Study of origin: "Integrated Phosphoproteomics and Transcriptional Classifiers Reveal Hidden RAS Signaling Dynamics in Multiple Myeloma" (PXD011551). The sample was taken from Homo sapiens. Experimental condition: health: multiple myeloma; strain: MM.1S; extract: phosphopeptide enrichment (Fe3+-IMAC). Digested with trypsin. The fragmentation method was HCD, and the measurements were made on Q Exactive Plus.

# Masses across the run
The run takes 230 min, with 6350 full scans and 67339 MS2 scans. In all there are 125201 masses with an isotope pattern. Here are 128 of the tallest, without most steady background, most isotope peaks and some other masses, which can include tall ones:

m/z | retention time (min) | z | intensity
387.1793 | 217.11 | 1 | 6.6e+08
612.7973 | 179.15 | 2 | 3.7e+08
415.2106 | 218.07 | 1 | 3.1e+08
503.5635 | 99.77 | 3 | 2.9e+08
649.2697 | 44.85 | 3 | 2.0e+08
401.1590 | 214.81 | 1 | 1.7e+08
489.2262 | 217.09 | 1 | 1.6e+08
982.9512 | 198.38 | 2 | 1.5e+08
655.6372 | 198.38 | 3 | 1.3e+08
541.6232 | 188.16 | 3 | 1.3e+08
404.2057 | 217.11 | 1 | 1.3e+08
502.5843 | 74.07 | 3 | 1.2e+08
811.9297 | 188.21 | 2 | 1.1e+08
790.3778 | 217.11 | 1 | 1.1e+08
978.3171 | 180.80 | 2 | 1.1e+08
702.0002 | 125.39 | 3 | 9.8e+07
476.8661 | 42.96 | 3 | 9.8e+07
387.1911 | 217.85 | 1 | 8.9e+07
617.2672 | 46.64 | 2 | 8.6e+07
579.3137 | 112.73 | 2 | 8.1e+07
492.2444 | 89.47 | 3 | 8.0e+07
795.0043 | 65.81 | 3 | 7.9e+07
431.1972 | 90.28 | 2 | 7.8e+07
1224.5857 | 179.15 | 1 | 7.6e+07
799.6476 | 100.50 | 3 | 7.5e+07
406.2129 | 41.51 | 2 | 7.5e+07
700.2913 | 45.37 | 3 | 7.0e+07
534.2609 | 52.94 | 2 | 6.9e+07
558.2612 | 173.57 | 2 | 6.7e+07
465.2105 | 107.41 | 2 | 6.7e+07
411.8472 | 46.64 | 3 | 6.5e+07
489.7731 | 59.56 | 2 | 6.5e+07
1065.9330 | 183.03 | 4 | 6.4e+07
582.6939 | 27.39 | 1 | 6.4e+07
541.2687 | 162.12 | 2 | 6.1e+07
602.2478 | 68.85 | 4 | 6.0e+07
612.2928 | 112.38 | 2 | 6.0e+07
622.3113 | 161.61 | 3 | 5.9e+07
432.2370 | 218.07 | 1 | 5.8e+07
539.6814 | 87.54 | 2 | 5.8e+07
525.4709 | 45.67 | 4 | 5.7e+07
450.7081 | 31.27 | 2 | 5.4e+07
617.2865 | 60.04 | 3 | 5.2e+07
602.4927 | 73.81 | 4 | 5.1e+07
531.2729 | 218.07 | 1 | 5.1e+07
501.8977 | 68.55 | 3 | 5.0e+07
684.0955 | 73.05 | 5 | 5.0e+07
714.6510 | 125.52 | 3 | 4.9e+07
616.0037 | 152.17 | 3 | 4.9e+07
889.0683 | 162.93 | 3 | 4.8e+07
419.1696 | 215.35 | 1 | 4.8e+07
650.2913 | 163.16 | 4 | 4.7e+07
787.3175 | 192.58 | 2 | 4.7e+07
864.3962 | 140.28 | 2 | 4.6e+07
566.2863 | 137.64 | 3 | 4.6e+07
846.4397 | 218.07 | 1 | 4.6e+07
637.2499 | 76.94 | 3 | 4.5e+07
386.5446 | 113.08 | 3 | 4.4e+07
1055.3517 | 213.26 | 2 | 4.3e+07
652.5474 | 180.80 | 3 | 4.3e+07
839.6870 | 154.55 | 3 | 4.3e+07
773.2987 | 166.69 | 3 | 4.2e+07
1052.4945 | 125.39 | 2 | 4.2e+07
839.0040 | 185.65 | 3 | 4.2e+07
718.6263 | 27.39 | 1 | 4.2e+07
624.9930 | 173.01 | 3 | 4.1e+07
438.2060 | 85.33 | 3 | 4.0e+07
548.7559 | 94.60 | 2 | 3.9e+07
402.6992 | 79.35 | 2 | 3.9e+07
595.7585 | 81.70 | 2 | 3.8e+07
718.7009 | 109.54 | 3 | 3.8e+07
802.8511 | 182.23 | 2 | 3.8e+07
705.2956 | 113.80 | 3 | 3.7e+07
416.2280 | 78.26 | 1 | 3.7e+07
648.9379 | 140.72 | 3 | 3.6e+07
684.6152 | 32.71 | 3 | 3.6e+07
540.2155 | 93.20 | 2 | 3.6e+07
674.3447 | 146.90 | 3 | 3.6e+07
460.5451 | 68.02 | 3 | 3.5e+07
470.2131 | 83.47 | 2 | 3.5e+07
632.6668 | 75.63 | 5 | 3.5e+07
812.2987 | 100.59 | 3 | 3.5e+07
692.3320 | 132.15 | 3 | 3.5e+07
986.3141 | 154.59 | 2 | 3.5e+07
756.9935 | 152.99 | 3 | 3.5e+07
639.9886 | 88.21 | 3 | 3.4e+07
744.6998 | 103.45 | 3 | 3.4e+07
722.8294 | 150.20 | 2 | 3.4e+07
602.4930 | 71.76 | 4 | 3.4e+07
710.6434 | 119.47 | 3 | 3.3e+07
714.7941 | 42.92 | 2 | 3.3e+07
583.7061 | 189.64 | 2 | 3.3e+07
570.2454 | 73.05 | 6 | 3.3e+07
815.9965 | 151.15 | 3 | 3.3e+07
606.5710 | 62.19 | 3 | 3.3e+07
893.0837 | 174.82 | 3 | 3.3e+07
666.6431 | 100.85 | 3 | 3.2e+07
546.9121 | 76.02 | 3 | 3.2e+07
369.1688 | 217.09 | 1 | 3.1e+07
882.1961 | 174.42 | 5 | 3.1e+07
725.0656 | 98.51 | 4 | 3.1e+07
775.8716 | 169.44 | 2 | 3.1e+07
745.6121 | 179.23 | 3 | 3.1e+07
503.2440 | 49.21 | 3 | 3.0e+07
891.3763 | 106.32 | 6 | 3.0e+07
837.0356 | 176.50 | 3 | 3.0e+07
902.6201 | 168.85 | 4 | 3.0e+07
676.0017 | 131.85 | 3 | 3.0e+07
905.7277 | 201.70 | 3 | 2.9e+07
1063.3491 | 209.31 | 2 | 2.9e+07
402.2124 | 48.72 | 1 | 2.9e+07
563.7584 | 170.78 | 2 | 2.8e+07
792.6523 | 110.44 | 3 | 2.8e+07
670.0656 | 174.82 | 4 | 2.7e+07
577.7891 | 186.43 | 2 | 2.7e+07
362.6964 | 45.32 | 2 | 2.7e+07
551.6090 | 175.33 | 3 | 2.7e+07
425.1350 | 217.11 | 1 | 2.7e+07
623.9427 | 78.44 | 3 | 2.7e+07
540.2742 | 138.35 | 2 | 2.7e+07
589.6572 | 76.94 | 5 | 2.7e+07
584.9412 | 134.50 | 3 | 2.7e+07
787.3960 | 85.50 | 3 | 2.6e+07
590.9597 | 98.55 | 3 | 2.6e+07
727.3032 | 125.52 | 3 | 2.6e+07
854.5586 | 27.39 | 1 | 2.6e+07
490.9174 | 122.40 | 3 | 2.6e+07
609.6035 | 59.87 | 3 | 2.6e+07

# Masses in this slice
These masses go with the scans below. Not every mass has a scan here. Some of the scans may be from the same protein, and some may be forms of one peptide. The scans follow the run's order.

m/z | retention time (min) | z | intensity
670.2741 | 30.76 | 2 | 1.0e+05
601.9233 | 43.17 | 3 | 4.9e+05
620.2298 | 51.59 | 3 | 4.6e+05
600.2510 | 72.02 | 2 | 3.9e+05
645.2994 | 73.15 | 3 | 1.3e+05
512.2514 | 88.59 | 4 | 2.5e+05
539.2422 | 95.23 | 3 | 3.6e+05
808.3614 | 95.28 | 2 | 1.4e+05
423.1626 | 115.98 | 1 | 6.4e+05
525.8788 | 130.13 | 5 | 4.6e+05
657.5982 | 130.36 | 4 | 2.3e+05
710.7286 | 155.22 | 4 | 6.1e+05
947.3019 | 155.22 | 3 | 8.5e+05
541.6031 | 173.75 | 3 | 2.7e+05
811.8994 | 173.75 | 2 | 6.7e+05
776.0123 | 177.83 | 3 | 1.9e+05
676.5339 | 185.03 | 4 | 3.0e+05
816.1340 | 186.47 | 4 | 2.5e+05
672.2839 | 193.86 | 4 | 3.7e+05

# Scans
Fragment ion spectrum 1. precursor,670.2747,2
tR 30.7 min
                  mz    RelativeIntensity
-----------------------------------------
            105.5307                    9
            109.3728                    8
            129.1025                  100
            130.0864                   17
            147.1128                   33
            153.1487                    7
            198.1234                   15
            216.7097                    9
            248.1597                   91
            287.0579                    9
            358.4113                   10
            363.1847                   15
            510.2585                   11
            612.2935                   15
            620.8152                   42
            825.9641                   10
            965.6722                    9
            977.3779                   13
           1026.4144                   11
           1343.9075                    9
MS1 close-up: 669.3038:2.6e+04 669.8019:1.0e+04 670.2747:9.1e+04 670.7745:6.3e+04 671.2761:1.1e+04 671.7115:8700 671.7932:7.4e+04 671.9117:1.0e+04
Rank 1: KS[Phospho]STSGSDFDTK
Certainty: tentative
Other contenders: KSSTSGS[Phospho]DFDTK [doubtful]; KSSTS[Phospho]GSDFDTK [doubtful]; KSS[Phospho]TSGSDFDTK [doubtful]
The site of the modification is ambiguous.
From: Transcriptional regulator ATRX (ATRX, P46100)
Explained peaks, taking the likeliest candidate: 147.11 is y1, 248.16 is y2, 363.18 is y3, 510.26 is y4, 977.38 is b9, 129.10 is y1-H2O, 130.09 is y1-NH3, 198.12 is b2-H3PO4

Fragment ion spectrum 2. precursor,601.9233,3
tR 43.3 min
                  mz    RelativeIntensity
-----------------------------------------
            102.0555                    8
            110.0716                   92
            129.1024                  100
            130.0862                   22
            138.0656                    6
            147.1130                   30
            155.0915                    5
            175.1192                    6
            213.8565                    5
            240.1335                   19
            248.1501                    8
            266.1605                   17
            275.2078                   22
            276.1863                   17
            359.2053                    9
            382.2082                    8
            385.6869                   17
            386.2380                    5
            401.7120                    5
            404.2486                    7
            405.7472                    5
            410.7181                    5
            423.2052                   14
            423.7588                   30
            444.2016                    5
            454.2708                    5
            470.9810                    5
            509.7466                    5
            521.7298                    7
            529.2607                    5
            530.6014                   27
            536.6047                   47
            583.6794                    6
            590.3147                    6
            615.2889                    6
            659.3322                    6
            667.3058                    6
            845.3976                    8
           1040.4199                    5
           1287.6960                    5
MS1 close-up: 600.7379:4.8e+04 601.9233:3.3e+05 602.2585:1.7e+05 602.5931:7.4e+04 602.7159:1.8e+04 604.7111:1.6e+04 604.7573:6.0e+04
Rank 1: HKLTVS[Phospho]DGES[Phospho]GEEKK
Certainty: fairly confident
Other contenders: HKLT[Phospho]VSDGES[Phospho]GEEKK [doubtful]
The site of the modification is ambiguous.
From: Transcriptional regulator ATRX (ATRX, P46100)
Explained peaks, taking the likeliest candidate: 147.11 is y1, 275.21 is y2, 404.25 is y3, 590.31 is y5, 266.16 is b2, 129.10 is y1-H2O, 130.09 is y1-NH3, 386.24 is y3-H2O, 659.33 is y6-H3PO4, 845.40 is y8-H3PO4, 423.21 is y8-H3PO4++, 248.15 is b2-H2O, 382.21 is b7-H3PO4++, 410.72 is b8-H3PO4++, 102.06 is imm(E), 110.07 is imm(H)

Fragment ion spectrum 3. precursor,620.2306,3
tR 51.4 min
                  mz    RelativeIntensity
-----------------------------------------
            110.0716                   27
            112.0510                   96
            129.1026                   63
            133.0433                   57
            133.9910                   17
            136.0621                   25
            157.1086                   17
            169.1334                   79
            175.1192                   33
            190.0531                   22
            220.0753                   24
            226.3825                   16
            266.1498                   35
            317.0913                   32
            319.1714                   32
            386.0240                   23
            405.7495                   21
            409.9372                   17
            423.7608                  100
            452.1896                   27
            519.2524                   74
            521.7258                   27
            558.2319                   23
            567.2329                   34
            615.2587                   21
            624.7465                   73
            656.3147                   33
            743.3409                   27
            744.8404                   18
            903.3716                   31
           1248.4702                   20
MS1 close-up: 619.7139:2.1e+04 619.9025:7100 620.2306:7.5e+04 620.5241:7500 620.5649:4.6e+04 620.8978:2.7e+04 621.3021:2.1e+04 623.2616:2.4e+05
Rank 1: C[Carbamidomethyl]SS[Phospho]PVDTEC[Carbamidomethyl]SHAEGSR
Certainty: leaning
Other contenders: C[Carbamidomethyl]S[Phospho]SPVDTEC[Carbamidomethyl]SHAEGSR [doubtful]
The site of the modification is ambiguous.
From: Serine/threonine-protein phosphatase 6 regulatory subunit 2 (PPP6R2, O75170)
Explained peaks, taking the likeliest candidate: 175.12 is y1, 319.17 is y3, 519.25 is y5, 656.31 is y6, 743.34 is y7, 903.37 is y8, 452.19 is y8++, 567.23 is y10++, 624.75 is y11++, 157.11 is y1-H2O, 558.23 is y10-H2O++, 317.09 is b3-H3PO4, 133.04 is a1, 220.08 is a2, 110.07 is imm(H)

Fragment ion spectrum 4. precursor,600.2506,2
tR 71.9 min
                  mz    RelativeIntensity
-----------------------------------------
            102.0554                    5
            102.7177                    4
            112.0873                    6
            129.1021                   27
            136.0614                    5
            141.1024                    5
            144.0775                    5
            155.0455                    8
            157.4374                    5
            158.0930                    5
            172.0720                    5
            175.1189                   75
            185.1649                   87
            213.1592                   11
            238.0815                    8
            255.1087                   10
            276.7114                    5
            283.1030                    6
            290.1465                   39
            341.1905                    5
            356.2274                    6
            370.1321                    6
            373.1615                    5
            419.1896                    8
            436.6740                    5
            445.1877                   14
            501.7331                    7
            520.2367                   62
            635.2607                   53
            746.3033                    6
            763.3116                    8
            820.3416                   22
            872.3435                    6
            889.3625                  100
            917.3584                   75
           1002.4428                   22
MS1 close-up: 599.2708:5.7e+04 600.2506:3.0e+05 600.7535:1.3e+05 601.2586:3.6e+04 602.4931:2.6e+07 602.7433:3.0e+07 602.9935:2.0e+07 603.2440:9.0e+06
Rank 1: VLS[Phospho]GQDTEDR
Certainty: confident
From: Vesicle transport protein SFT2B (SFT2D2, O95562)
Explained peaks: 175.12 is y1, 290.15 is y2, 419.19 is y3, 520.24 is y4, 635.26 is y5, 763.31 is y6, 820.34 is y7, 213.16 is b2, 158.09 is y1-NH3, 746.30 is y6-NH3, 373.16 is y6-H2O++, 889.36 is y8-H3PO4, 445.19 is y8-H3PO4++, 1002.44 is y9-H3PO4, 501.73 is y9-H3PO4++, 185.16 is a2, 102.06 is imm(E), 112.09 is imm(R-NH3)

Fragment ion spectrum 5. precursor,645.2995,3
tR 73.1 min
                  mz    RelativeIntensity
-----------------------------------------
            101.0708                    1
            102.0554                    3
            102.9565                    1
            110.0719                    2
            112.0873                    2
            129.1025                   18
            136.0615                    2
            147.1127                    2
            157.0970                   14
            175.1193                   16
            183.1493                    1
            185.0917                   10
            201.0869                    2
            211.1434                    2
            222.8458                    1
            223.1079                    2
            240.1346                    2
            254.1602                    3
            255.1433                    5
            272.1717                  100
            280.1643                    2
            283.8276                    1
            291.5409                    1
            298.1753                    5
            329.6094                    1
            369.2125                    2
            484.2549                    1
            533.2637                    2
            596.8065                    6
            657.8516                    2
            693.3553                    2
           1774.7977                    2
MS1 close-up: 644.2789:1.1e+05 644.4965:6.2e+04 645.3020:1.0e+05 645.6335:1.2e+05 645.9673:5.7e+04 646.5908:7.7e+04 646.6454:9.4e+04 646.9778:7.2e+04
Rank 1: SPLAM[Oxidation]SHASGVKTS[Phospho]PDPR
Certainty: tentative
Other contenders: SPLAM[Oxidation]SHASGVKT[Phospho]SPDPR [doubtful]; SPLAM[Oxidation]SHAS[Phospho]GVKTSPDPR [doubtful]; SPLAM[Oxidation]S[Phospho]HASGVKTSPDPR [doubtful]
The site of the modification is ambiguous.
From: Lysine-rich nucleolar protein 1 (KNOP1, Q1ED39)
Explained peaks, taking the likeliest candidate: 175.12 is y1, 272.17 is y2, 484.25 is y4, 185.09 is b2, 298.18 is b3, 369.21 is b4, 254.16 is y2-H2O, 255.14 is y2-NH3, 280.16 is b3-H2O, 157.10 is a2, 183.15 is internal PL-CO, 211.14 is internal PL, 110.07 is imm(H), 112.09 is imm(R-NH3)

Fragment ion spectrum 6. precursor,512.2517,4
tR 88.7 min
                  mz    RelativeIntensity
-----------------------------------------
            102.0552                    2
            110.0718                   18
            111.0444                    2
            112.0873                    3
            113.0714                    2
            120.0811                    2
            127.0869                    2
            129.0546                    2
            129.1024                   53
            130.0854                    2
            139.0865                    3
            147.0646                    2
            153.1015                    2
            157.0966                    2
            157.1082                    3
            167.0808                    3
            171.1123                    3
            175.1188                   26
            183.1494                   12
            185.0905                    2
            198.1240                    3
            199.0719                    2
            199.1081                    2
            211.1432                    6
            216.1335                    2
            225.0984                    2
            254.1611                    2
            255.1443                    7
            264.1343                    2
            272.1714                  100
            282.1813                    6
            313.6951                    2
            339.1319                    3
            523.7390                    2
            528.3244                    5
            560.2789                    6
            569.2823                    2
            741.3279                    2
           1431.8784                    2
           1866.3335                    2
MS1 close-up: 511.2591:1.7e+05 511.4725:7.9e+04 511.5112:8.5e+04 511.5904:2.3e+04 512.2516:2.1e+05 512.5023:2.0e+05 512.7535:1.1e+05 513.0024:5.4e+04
Rank 1: KSPLAMSHASGVKTS[Phospho]PDPR
Certainty: tentative
Other contenders: KSPLAMSHASGVKT[Phospho]SPDPR [doubtful]; KSPLAMS[Phospho]HASGVKTSPDPR [doubtful]; KSPLAMSHAS[Phospho]GVKTSPDPR [doubtful]
The site of the modification is ambiguous.
From: Lysine-rich nucleolar protein 1 (KNOP1, Q1ED39), if the peptide is right
Explained peaks, taking the likeliest candidate: 175.12 is y1, 272.17 is y2, 216.13 is b2, 157.10 is b3++, 157.11 is y1-H2O, 254.16 is y2-H2O, 255.14 is y2-NH3, 198.12 is b2-H2O, 199.11 is b2-NH3, 167.08 is internal SP-H2O, 183.15 is internal PL-CO, 185.09 is internal SP, 211.14 is internal PL, 225.10 is internal SH, 282.18 is internal PLA, 110.07 is imm(H), 112.09 is imm(R-NH3)

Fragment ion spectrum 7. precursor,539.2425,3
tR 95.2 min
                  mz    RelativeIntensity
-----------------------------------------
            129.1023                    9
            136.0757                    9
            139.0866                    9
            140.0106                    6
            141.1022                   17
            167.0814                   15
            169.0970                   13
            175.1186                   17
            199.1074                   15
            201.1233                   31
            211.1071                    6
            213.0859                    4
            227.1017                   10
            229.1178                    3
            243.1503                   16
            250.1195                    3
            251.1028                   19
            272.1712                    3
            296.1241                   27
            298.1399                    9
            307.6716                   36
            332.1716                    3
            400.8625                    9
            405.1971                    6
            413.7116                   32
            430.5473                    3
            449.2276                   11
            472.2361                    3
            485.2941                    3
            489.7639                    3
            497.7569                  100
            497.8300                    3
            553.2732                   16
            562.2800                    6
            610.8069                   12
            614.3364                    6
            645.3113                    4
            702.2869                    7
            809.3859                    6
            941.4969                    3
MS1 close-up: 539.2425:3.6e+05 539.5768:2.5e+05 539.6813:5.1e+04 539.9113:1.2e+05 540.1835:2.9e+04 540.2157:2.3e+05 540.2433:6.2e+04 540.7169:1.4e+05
Rank 1: DLS[Phospho]PEPAPDEGPRR
Certainty: confident
From: Bromo adjacent homology domain-containing 1 protein (BAHD1, Q8TBE0)
Explained peaks: 175.12 is y1, 485.29 is y4, 243.15 is y4++, 614.34 is y5, 307.67 is y5++, 413.71 is y7++, 449.23 is y8++, 497.76 is y9++, 562.28 is y10++, 610.81 is y11++, 229.12 is b2, 809.39 is y7-NH3, 405.20 is y7-NH3++, 553.27 is y10-H2O++, 645.31 is y12-H3PO4++, 211.11 is b2-H2O, 298.14 is b3-H3PO4, 201.12 is a2, 141.10 is internal PA-CO, 169.10 is internal PA, 199.11 is internal PE-CO, 213.09 is internal PD, 227.10 is internal PE

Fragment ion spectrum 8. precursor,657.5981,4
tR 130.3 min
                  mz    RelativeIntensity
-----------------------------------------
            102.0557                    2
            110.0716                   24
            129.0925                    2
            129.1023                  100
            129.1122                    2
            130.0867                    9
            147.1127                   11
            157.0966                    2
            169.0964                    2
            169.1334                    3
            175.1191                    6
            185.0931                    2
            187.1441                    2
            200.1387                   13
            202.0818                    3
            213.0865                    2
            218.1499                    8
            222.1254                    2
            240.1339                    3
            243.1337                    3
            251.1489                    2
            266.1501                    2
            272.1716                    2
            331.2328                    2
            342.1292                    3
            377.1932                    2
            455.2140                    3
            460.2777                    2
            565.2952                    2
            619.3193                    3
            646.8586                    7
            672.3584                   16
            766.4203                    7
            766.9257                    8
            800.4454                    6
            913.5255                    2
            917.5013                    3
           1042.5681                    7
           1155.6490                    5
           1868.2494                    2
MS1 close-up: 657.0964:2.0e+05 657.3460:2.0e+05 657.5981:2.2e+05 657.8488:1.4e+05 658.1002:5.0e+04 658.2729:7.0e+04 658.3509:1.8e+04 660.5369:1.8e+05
Rank 1: AKTS[Phospho]PVKSNTPAAHLEIKPDELAK at M+2
Certainty: tentative
Other contenders: AKTSPVKSNT[Phospho]PAAHLEIKPDELAK at M+2 [doubtful]; AKT[Phospho]SPVKSNTPAAHLEIKPDELAK at M+2 [doubtful]; AKTSPVKS[Phospho]NTPAAHLEIKPDELAK at M+2 [doubtful]
The site of the modification is ambiguous.
From: SPATS2-like protein (SPATS2L, Q9NUQ6)
Explained peaks, taking the likeliest candidate: 147.11 is y1, 218.15 is y2, 331.23 is y3, 460.28 is y4, 672.36 is y6, 800.45 is y7, 913.53 is y8, 1042.57 is y9, 1155.65 is y10, 646.86 is y11++, 766.42 is y14++, 917.50 is y17++, 200.14 is b2, 129.10 is y1-H2O, 130.09 is y1-NH3, 222.13 is y4-NH3++, 169.10 is internal PA, 185.09 is internal PD-CO, 202.08 is internal SN, 213.09 is internal PD, 240.13 is internal PAA, 243.13 is internal LE, 251.15 is internal HL, 342.13 is internal PDE, 377.19 is internal PAAH, 455.21 is internal PDEL, 619.32 is internal PAAHLE, 102.06 is imm(E), 110.07 is imm(H), 766.93 is y14++ isotope

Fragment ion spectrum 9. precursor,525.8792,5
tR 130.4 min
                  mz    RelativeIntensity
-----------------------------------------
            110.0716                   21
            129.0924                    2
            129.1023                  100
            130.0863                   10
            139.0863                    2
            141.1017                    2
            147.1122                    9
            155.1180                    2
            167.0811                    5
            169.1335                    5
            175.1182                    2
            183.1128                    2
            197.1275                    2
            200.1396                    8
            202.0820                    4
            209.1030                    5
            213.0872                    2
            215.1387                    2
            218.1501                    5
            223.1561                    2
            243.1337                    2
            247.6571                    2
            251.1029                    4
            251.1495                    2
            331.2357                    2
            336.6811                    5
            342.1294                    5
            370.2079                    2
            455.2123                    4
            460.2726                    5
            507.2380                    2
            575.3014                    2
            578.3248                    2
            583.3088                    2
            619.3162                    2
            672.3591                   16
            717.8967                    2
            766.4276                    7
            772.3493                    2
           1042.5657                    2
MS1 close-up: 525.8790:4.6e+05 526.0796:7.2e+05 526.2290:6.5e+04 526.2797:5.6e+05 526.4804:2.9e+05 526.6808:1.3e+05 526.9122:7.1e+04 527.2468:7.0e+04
Rank 1: AKTS[Phospho]PVKSNTPAAHLEIKPDELAK
Certainty: tentative
Other contenders: AKTSPVKSNT[Phospho]PAAHLEIKPDELAK [doubtful]; AKTSPVKS[Phospho]NTPAAHLEIKPDELAK [doubtful]; AKT[Phospho]SPVKSNTPAAHLEIKPDELAK [doubtful]
The site of the modification is ambiguous.
From: SPATS2-like protein (SPATS2L, Q9NUQ6)
Explained peaks, taking the likeliest candidate: 147.11 is y1, 218.15 is y2, 331.24 is y3, 460.27 is y4, 575.30 is y5, 672.36 is y6, 336.68 is y6++, 1042.57 is y9, 578.32 is y10++, 717.90 is y13++, 766.43 is y14++, 200.14 is b2, 129.10 is y1-H2O, 130.09 is y1-NH3, 183.11 is b2-NH3, 370.21 is b4-H3PO4, 342.13 is internal PDE, 455.21 is internal PDEL, 619.32 is internal PAAHLE, 110.07 is imm(H)

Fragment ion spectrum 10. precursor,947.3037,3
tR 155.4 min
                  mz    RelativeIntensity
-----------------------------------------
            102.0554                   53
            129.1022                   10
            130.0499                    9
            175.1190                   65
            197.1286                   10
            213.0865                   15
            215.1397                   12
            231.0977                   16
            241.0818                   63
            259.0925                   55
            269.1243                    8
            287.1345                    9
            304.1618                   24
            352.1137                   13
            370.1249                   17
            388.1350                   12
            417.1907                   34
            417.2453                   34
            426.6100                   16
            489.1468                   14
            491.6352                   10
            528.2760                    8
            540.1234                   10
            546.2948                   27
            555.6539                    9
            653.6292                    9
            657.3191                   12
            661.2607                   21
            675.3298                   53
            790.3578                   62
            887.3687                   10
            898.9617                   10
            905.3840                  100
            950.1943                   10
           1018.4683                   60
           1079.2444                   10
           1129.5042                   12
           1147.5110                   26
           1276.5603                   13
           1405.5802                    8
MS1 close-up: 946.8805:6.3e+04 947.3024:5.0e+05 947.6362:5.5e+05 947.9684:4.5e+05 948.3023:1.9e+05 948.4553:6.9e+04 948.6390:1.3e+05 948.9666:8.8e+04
Rank 1: EEEEEEEEEEEEEEEDEN[Deamidated]DDS[Phospho]K at M+1
Certainty: tentative
Other contenders: EEEEEEEEEEEEEEEDENDDS[Phospho]K at M+2 [doubtful]
The 1 Da shift has two readings: isotope or deamidation.
From: Transcriptional regulator ATRX (ATRX, P46100), if the peptide is right
Explained peaks, taking the likeliest candidate: 259.09 is b2, 388.14 is b3, 129.10 is y1-H2O, 241.08 is b2-H2O, 370.12 is b3-H2O, 102.06 is a1, 231.10 is a2, 489.15 is internal EDEN[Deamidated]

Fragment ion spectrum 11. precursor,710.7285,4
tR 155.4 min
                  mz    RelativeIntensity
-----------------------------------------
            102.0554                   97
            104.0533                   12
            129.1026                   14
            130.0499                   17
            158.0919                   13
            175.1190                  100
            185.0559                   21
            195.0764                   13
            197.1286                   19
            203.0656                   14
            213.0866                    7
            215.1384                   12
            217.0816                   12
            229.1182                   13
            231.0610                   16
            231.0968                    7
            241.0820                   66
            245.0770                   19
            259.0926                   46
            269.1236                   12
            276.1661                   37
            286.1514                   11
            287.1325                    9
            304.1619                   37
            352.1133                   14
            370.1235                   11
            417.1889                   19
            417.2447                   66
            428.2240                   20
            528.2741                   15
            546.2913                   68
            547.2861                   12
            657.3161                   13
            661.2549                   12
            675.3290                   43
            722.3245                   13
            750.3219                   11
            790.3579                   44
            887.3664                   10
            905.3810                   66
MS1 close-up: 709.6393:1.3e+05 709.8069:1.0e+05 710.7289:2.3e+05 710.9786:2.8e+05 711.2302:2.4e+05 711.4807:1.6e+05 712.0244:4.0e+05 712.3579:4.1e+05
Rank 1: EEEEEEEEEEEEEEEDEN[Deamidated]DDS[Phospho]K at M+1
Certainty: tentative
Other contenders: EEEEEEEEEEEEEEEDENDDS[Phospho]K at M+2 [doubtful]
The 1 Da shift has two readings: isotope or deamidation.
From: Transcriptional regulator ATRX (ATRX, P46100), if the peptide is right
Explained peaks, taking the likeliest candidate: 259.09 is b2, 129.10 is y1-H2O, 241.08 is b2-H2O, 370.12 is b3-H2O, 102.06 is a1, 231.10 is a2

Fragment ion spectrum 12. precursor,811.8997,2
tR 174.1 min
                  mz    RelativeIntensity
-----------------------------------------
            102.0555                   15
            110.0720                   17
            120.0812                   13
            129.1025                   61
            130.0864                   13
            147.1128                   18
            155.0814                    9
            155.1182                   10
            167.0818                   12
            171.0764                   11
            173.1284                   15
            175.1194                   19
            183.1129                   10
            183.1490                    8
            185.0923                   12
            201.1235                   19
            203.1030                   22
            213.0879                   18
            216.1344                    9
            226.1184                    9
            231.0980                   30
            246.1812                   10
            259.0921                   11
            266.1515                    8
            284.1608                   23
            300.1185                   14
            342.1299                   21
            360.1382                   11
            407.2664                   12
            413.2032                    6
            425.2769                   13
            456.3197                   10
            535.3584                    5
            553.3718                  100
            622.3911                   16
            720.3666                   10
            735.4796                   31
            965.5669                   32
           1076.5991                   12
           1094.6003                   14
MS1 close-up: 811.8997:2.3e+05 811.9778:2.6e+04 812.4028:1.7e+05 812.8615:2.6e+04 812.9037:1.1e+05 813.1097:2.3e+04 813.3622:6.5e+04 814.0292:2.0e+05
Rank 1: LSTEETEIS[Phospho]PPLVK
Certainty: confident
From: Synphilin-1 (SNCAIP, Q9Y6H5)
Explained peaks: 147.11 is y1, 246.18 is y2, 456.32 is y4, 553.37 is y5, 720.37 is y6, 201.12 is b2, 129.10 is y1-H2O, 130.09 is y1-NH3, 622.39 is y6-H3PO4, 735.48 is y7-H3PO4, 965.57 is y9-H3PO4, 1094.60 is y10-H3PO4, 183.11 is b2-H2O, 284.16 is b3-H2O, 413.20 is b4-H2O, 173.13 is a2, 203.10 is internal TE-CO, 213.09 is internal TE-H2O, 231.10 is internal TE, 259.09 is internal EE, 342.13 is internal TEE-H2O, 360.14 is internal TEE, 407.27 is internal PPLV, 102.06 is imm(E)

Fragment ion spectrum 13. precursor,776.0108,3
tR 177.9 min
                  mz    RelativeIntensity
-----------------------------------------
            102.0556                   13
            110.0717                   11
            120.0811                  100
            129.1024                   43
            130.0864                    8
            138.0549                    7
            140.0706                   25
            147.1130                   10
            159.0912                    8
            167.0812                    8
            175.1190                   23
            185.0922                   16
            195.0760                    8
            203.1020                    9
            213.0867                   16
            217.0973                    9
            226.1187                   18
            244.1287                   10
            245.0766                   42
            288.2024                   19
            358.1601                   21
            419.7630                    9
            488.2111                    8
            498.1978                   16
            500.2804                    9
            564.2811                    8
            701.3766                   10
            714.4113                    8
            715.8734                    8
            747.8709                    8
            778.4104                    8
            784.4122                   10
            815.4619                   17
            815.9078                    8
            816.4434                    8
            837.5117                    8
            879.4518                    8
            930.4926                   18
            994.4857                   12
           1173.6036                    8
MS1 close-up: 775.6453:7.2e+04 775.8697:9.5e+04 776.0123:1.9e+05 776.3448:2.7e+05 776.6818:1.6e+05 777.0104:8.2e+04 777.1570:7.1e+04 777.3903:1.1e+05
Rank 1: ETFS[Phospho]SAEGTVDKDTTIM[Oxidation]ELR
Certainty: doubtful
Other contenders: ETFSS[Phospho]AEGTVDKDTTIM[Oxidation]ELR [doubtful]; ET[Phospho]FSSAEGTVDKDTTIM[Oxidation]ELR [doubtful]
The site of the modification is ambiguous.
From: Transcriptional regulator ATRX (ATRX, P46100)
Explained peaks, taking the likeliest candidate: 175.12 is y1, 288.20 is y2, 564.28 is y4, 778.41 is y6, 879.45 is y7, 994.49 is y8, 747.87 is y13++, 500.28 is y4-CH4SO, 714.41 is y6-CH4SO, 815.46 is y7-CH4SO, 930.49 is y8-CH4SO, 1173.60 is y10-CH4SO, 715.87 is y13-CH4SO++, 213.09 is b2-H2O, 102.06 is a1, 203.10 is a2, 120.08 is imm(F)

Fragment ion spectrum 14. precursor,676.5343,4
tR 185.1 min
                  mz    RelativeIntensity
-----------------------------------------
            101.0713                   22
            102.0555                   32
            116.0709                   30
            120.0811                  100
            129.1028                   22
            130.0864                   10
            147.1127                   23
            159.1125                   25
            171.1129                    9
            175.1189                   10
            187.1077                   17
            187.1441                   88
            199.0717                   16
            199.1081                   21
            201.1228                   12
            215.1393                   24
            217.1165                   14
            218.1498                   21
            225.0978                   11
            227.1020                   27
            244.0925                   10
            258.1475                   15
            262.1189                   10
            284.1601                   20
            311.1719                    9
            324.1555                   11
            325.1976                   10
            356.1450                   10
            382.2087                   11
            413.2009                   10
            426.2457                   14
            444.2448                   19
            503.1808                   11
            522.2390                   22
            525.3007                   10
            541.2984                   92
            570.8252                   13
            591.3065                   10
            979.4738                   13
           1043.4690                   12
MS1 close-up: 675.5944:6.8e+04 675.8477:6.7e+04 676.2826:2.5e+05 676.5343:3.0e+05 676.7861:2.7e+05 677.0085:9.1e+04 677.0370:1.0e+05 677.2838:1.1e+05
Rank 1: TLS[Phospho]VAAAFNEDEDSEPEEM[Oxidation]PPEAK at M+1
Certainty: leaning
Other contenders: TLSVAAAFNEDEDS[Phospho]EPEEM[Oxidation]PPEAK at M+1 [doubtful]
The site of the modification is ambiguous.
From: PEST proteolytic signal-containing nuclear protein (PCNP, Q8WW12)
Explained peaks, taking the likeliest candidate: 147.11 is y1, 218.15 is y2, 444.24 is y4, 541.30 is y5, 1043.47 is y9, 522.24 is y9++, 215.14 is b2, 129.10 is y1-H2O, 130.09 is y1-NH3, 201.12 is y2-NH3, 979.47 is y9-CH4SO, 284.16 is b3-H3PO4, 525.30 is b6-H3PO4, 187.14 is a2, 171.11 is internal VA, 199.11 is internal EP-CO, 227.10 is internal EP, 244.09 is internal NE, 262.12 is internal FN, 324.16 is internal PPE, 356.15 is internal EPE, 503.18 is internal PEEM[Oxidation], 102.06 is imm(E), 120.08 is imm(F)

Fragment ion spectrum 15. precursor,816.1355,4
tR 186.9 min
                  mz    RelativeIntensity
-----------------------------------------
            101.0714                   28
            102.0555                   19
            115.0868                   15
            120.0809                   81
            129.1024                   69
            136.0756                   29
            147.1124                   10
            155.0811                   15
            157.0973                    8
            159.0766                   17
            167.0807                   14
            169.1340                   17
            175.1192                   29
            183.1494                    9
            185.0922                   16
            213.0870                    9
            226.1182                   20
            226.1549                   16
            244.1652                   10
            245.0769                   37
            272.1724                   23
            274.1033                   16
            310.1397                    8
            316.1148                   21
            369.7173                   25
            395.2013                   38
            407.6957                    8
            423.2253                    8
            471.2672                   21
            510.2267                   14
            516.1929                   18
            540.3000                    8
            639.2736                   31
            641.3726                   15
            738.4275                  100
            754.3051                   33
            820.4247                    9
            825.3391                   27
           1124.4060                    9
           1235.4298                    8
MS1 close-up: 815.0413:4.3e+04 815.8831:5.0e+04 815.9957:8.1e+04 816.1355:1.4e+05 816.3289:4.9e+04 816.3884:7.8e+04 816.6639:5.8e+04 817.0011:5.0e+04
Rank 1: SADEADELPPDLPKPPS[Phospho]PAPSSEDPGLAQPR at M+1
Certainty: tentative
Other contenders: SADEADELPPDLPKPPSPAPS[Phospho]SEDPGLAQPR at M+1 [doubtful]; SADEADELPPDLPKPPSPAPSS[Phospho]EDPGLAQPR at M+1 [doubtful]
The site of the modification is ambiguous.
From: Bromo adjacent homology domain-containing 1 protein (BAHD1, Q8TBE0), if the peptide is right
Explained peaks, taking the likeliest candidate: 175.12 is y1, 272.17 is y2, 471.27 is y4, 641.37 is y6, 738.43 is y7, 369.72 is y7++, 159.08 is b2, 274.10 is b3, 310.14 is internal PPD, 316.11 is internal ADE, 423.23 is internal LPPD, 516.19 is internal PSSED, 101.07 is imm(Q), 102.06 is imm(E)

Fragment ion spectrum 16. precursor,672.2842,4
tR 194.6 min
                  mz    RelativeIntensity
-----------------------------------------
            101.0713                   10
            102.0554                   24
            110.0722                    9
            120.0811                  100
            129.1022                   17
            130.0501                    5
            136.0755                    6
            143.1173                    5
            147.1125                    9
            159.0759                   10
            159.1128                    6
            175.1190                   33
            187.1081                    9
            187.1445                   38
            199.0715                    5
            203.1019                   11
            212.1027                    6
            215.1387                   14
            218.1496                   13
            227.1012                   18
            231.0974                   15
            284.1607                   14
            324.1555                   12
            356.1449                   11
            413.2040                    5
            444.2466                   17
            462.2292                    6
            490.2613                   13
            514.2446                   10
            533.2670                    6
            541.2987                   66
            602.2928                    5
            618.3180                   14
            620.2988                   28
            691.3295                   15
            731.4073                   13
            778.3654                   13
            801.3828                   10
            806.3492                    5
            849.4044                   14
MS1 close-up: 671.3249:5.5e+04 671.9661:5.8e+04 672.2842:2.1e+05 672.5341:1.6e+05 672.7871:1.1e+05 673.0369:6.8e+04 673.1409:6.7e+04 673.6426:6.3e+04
Rank 1: TLS[Phospho]VAAAFNEDEDSEPEEMPPEAK
Certainty: leaning
Other contenders: TLSVAAAFNEDEDS[Phospho]EPEEMPPEAK [doubtful]
The site of the modification is ambiguous.
From: PEST proteolytic signal-containing nuclear protein (PCNP, Q8WW12)
Explained peaks, taking the likeliest candidate: 147.11 is y1, 218.15 is y2, 444.25 is y4, 541.30 is y5, 801.38 is y7, 514.24 is y9++, 215.14 is b2, 129.10 is y1-H2O, 284.16 is b3-H3PO4, 187.14 is a2, 227.10 is internal EP, 324.16 is internal PPE, 356.14 is internal EPE, 102.06 is imm(E), 120.08 is imm(F)

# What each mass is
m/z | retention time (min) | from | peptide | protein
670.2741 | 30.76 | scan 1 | KS[Phospho]STSGSDFDTK (site uncertain) | ATRX
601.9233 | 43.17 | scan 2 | HKLTVS[Phospho]DGES[Phospho]GEEKK (site uncertain) | ATRX
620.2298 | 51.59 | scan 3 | C[Carbamidomethyl]SS[Phospho]PVDTEC[Carbamidomethyl]SHAEGSR (site uncertain) | PPP6R2
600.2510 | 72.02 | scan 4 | VLS[Phospho]GQDTEDR | SFT2D2
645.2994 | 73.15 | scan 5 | SPLAM[Oxidation]SHASGVKTS[Phospho]PDPR (site uncertain) | KNOP1
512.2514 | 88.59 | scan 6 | KSPLAMSHASGVKTS[Phospho]PDPR (only a guess) | KNOP1, if the peptide is right
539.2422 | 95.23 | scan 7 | DLS[Phospho]PEPAPDEGPRR | BAHD1
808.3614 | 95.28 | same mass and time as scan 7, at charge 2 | DLS[Phospho]PEPAPDEGPRR | BAHD1
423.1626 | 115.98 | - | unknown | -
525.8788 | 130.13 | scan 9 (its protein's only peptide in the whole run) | AKTS[Phospho]PVKSNTPAAHLEIKPDELAK (site uncertain) | SPATS2L (rests on one peptide)
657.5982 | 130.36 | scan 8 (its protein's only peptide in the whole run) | AKTS[Phospho]PVKSNTPAAHLEIKPDELAK at M+2 (site uncertain) | SPATS2L (rests on one peptide)
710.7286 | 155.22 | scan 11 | EEEEEEEEEEEEEEEDEN[Deamidated]DDS[Phospho]K at M+1 (only a guess) | ATRX, if the peptide is right
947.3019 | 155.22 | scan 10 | EEEEEEEEEEEEEEEDEN[Deamidated]DDS[Phospho]K at M+1 (only a guess) | ATRX, if the peptide is right
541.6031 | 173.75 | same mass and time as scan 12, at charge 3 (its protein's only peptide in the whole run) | LSTEETEIS[Phospho]PPLVK | SNCAIP (rests on one peptide)
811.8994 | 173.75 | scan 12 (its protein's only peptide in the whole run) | LSTEETEIS[Phospho]PPLVK | SNCAIP (rests on one peptide)
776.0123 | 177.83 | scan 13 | ETFS[Phospho]SAEGTVDKDTTIM[Oxidation]ELR (site uncertain) | ATRX
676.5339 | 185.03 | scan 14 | TLS[Phospho]VAAAFNEDEDSEPEEM[Oxidation]PPEAK at M+1 (site uncertain) | PCNP
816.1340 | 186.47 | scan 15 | SADEADELPPDLPKPPS[Phospho]PAPSSEDPGLAQPR at M+1 (only a guess) | BAHD1, if the peptide is right
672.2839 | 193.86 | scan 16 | TLS[Phospho]VAAAFNEDEDSEPEEMPPEAK (site uncertain) | PCNP

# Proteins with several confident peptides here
- Scans 1, 2 and 13: 3 peptides of Transcriptional regulator ATRX (ATRX, P46100). These scans cover residues 782-793, 886-905 and 1343-1357 of its 2492 residues. Scans 10 and 11 may belong here too.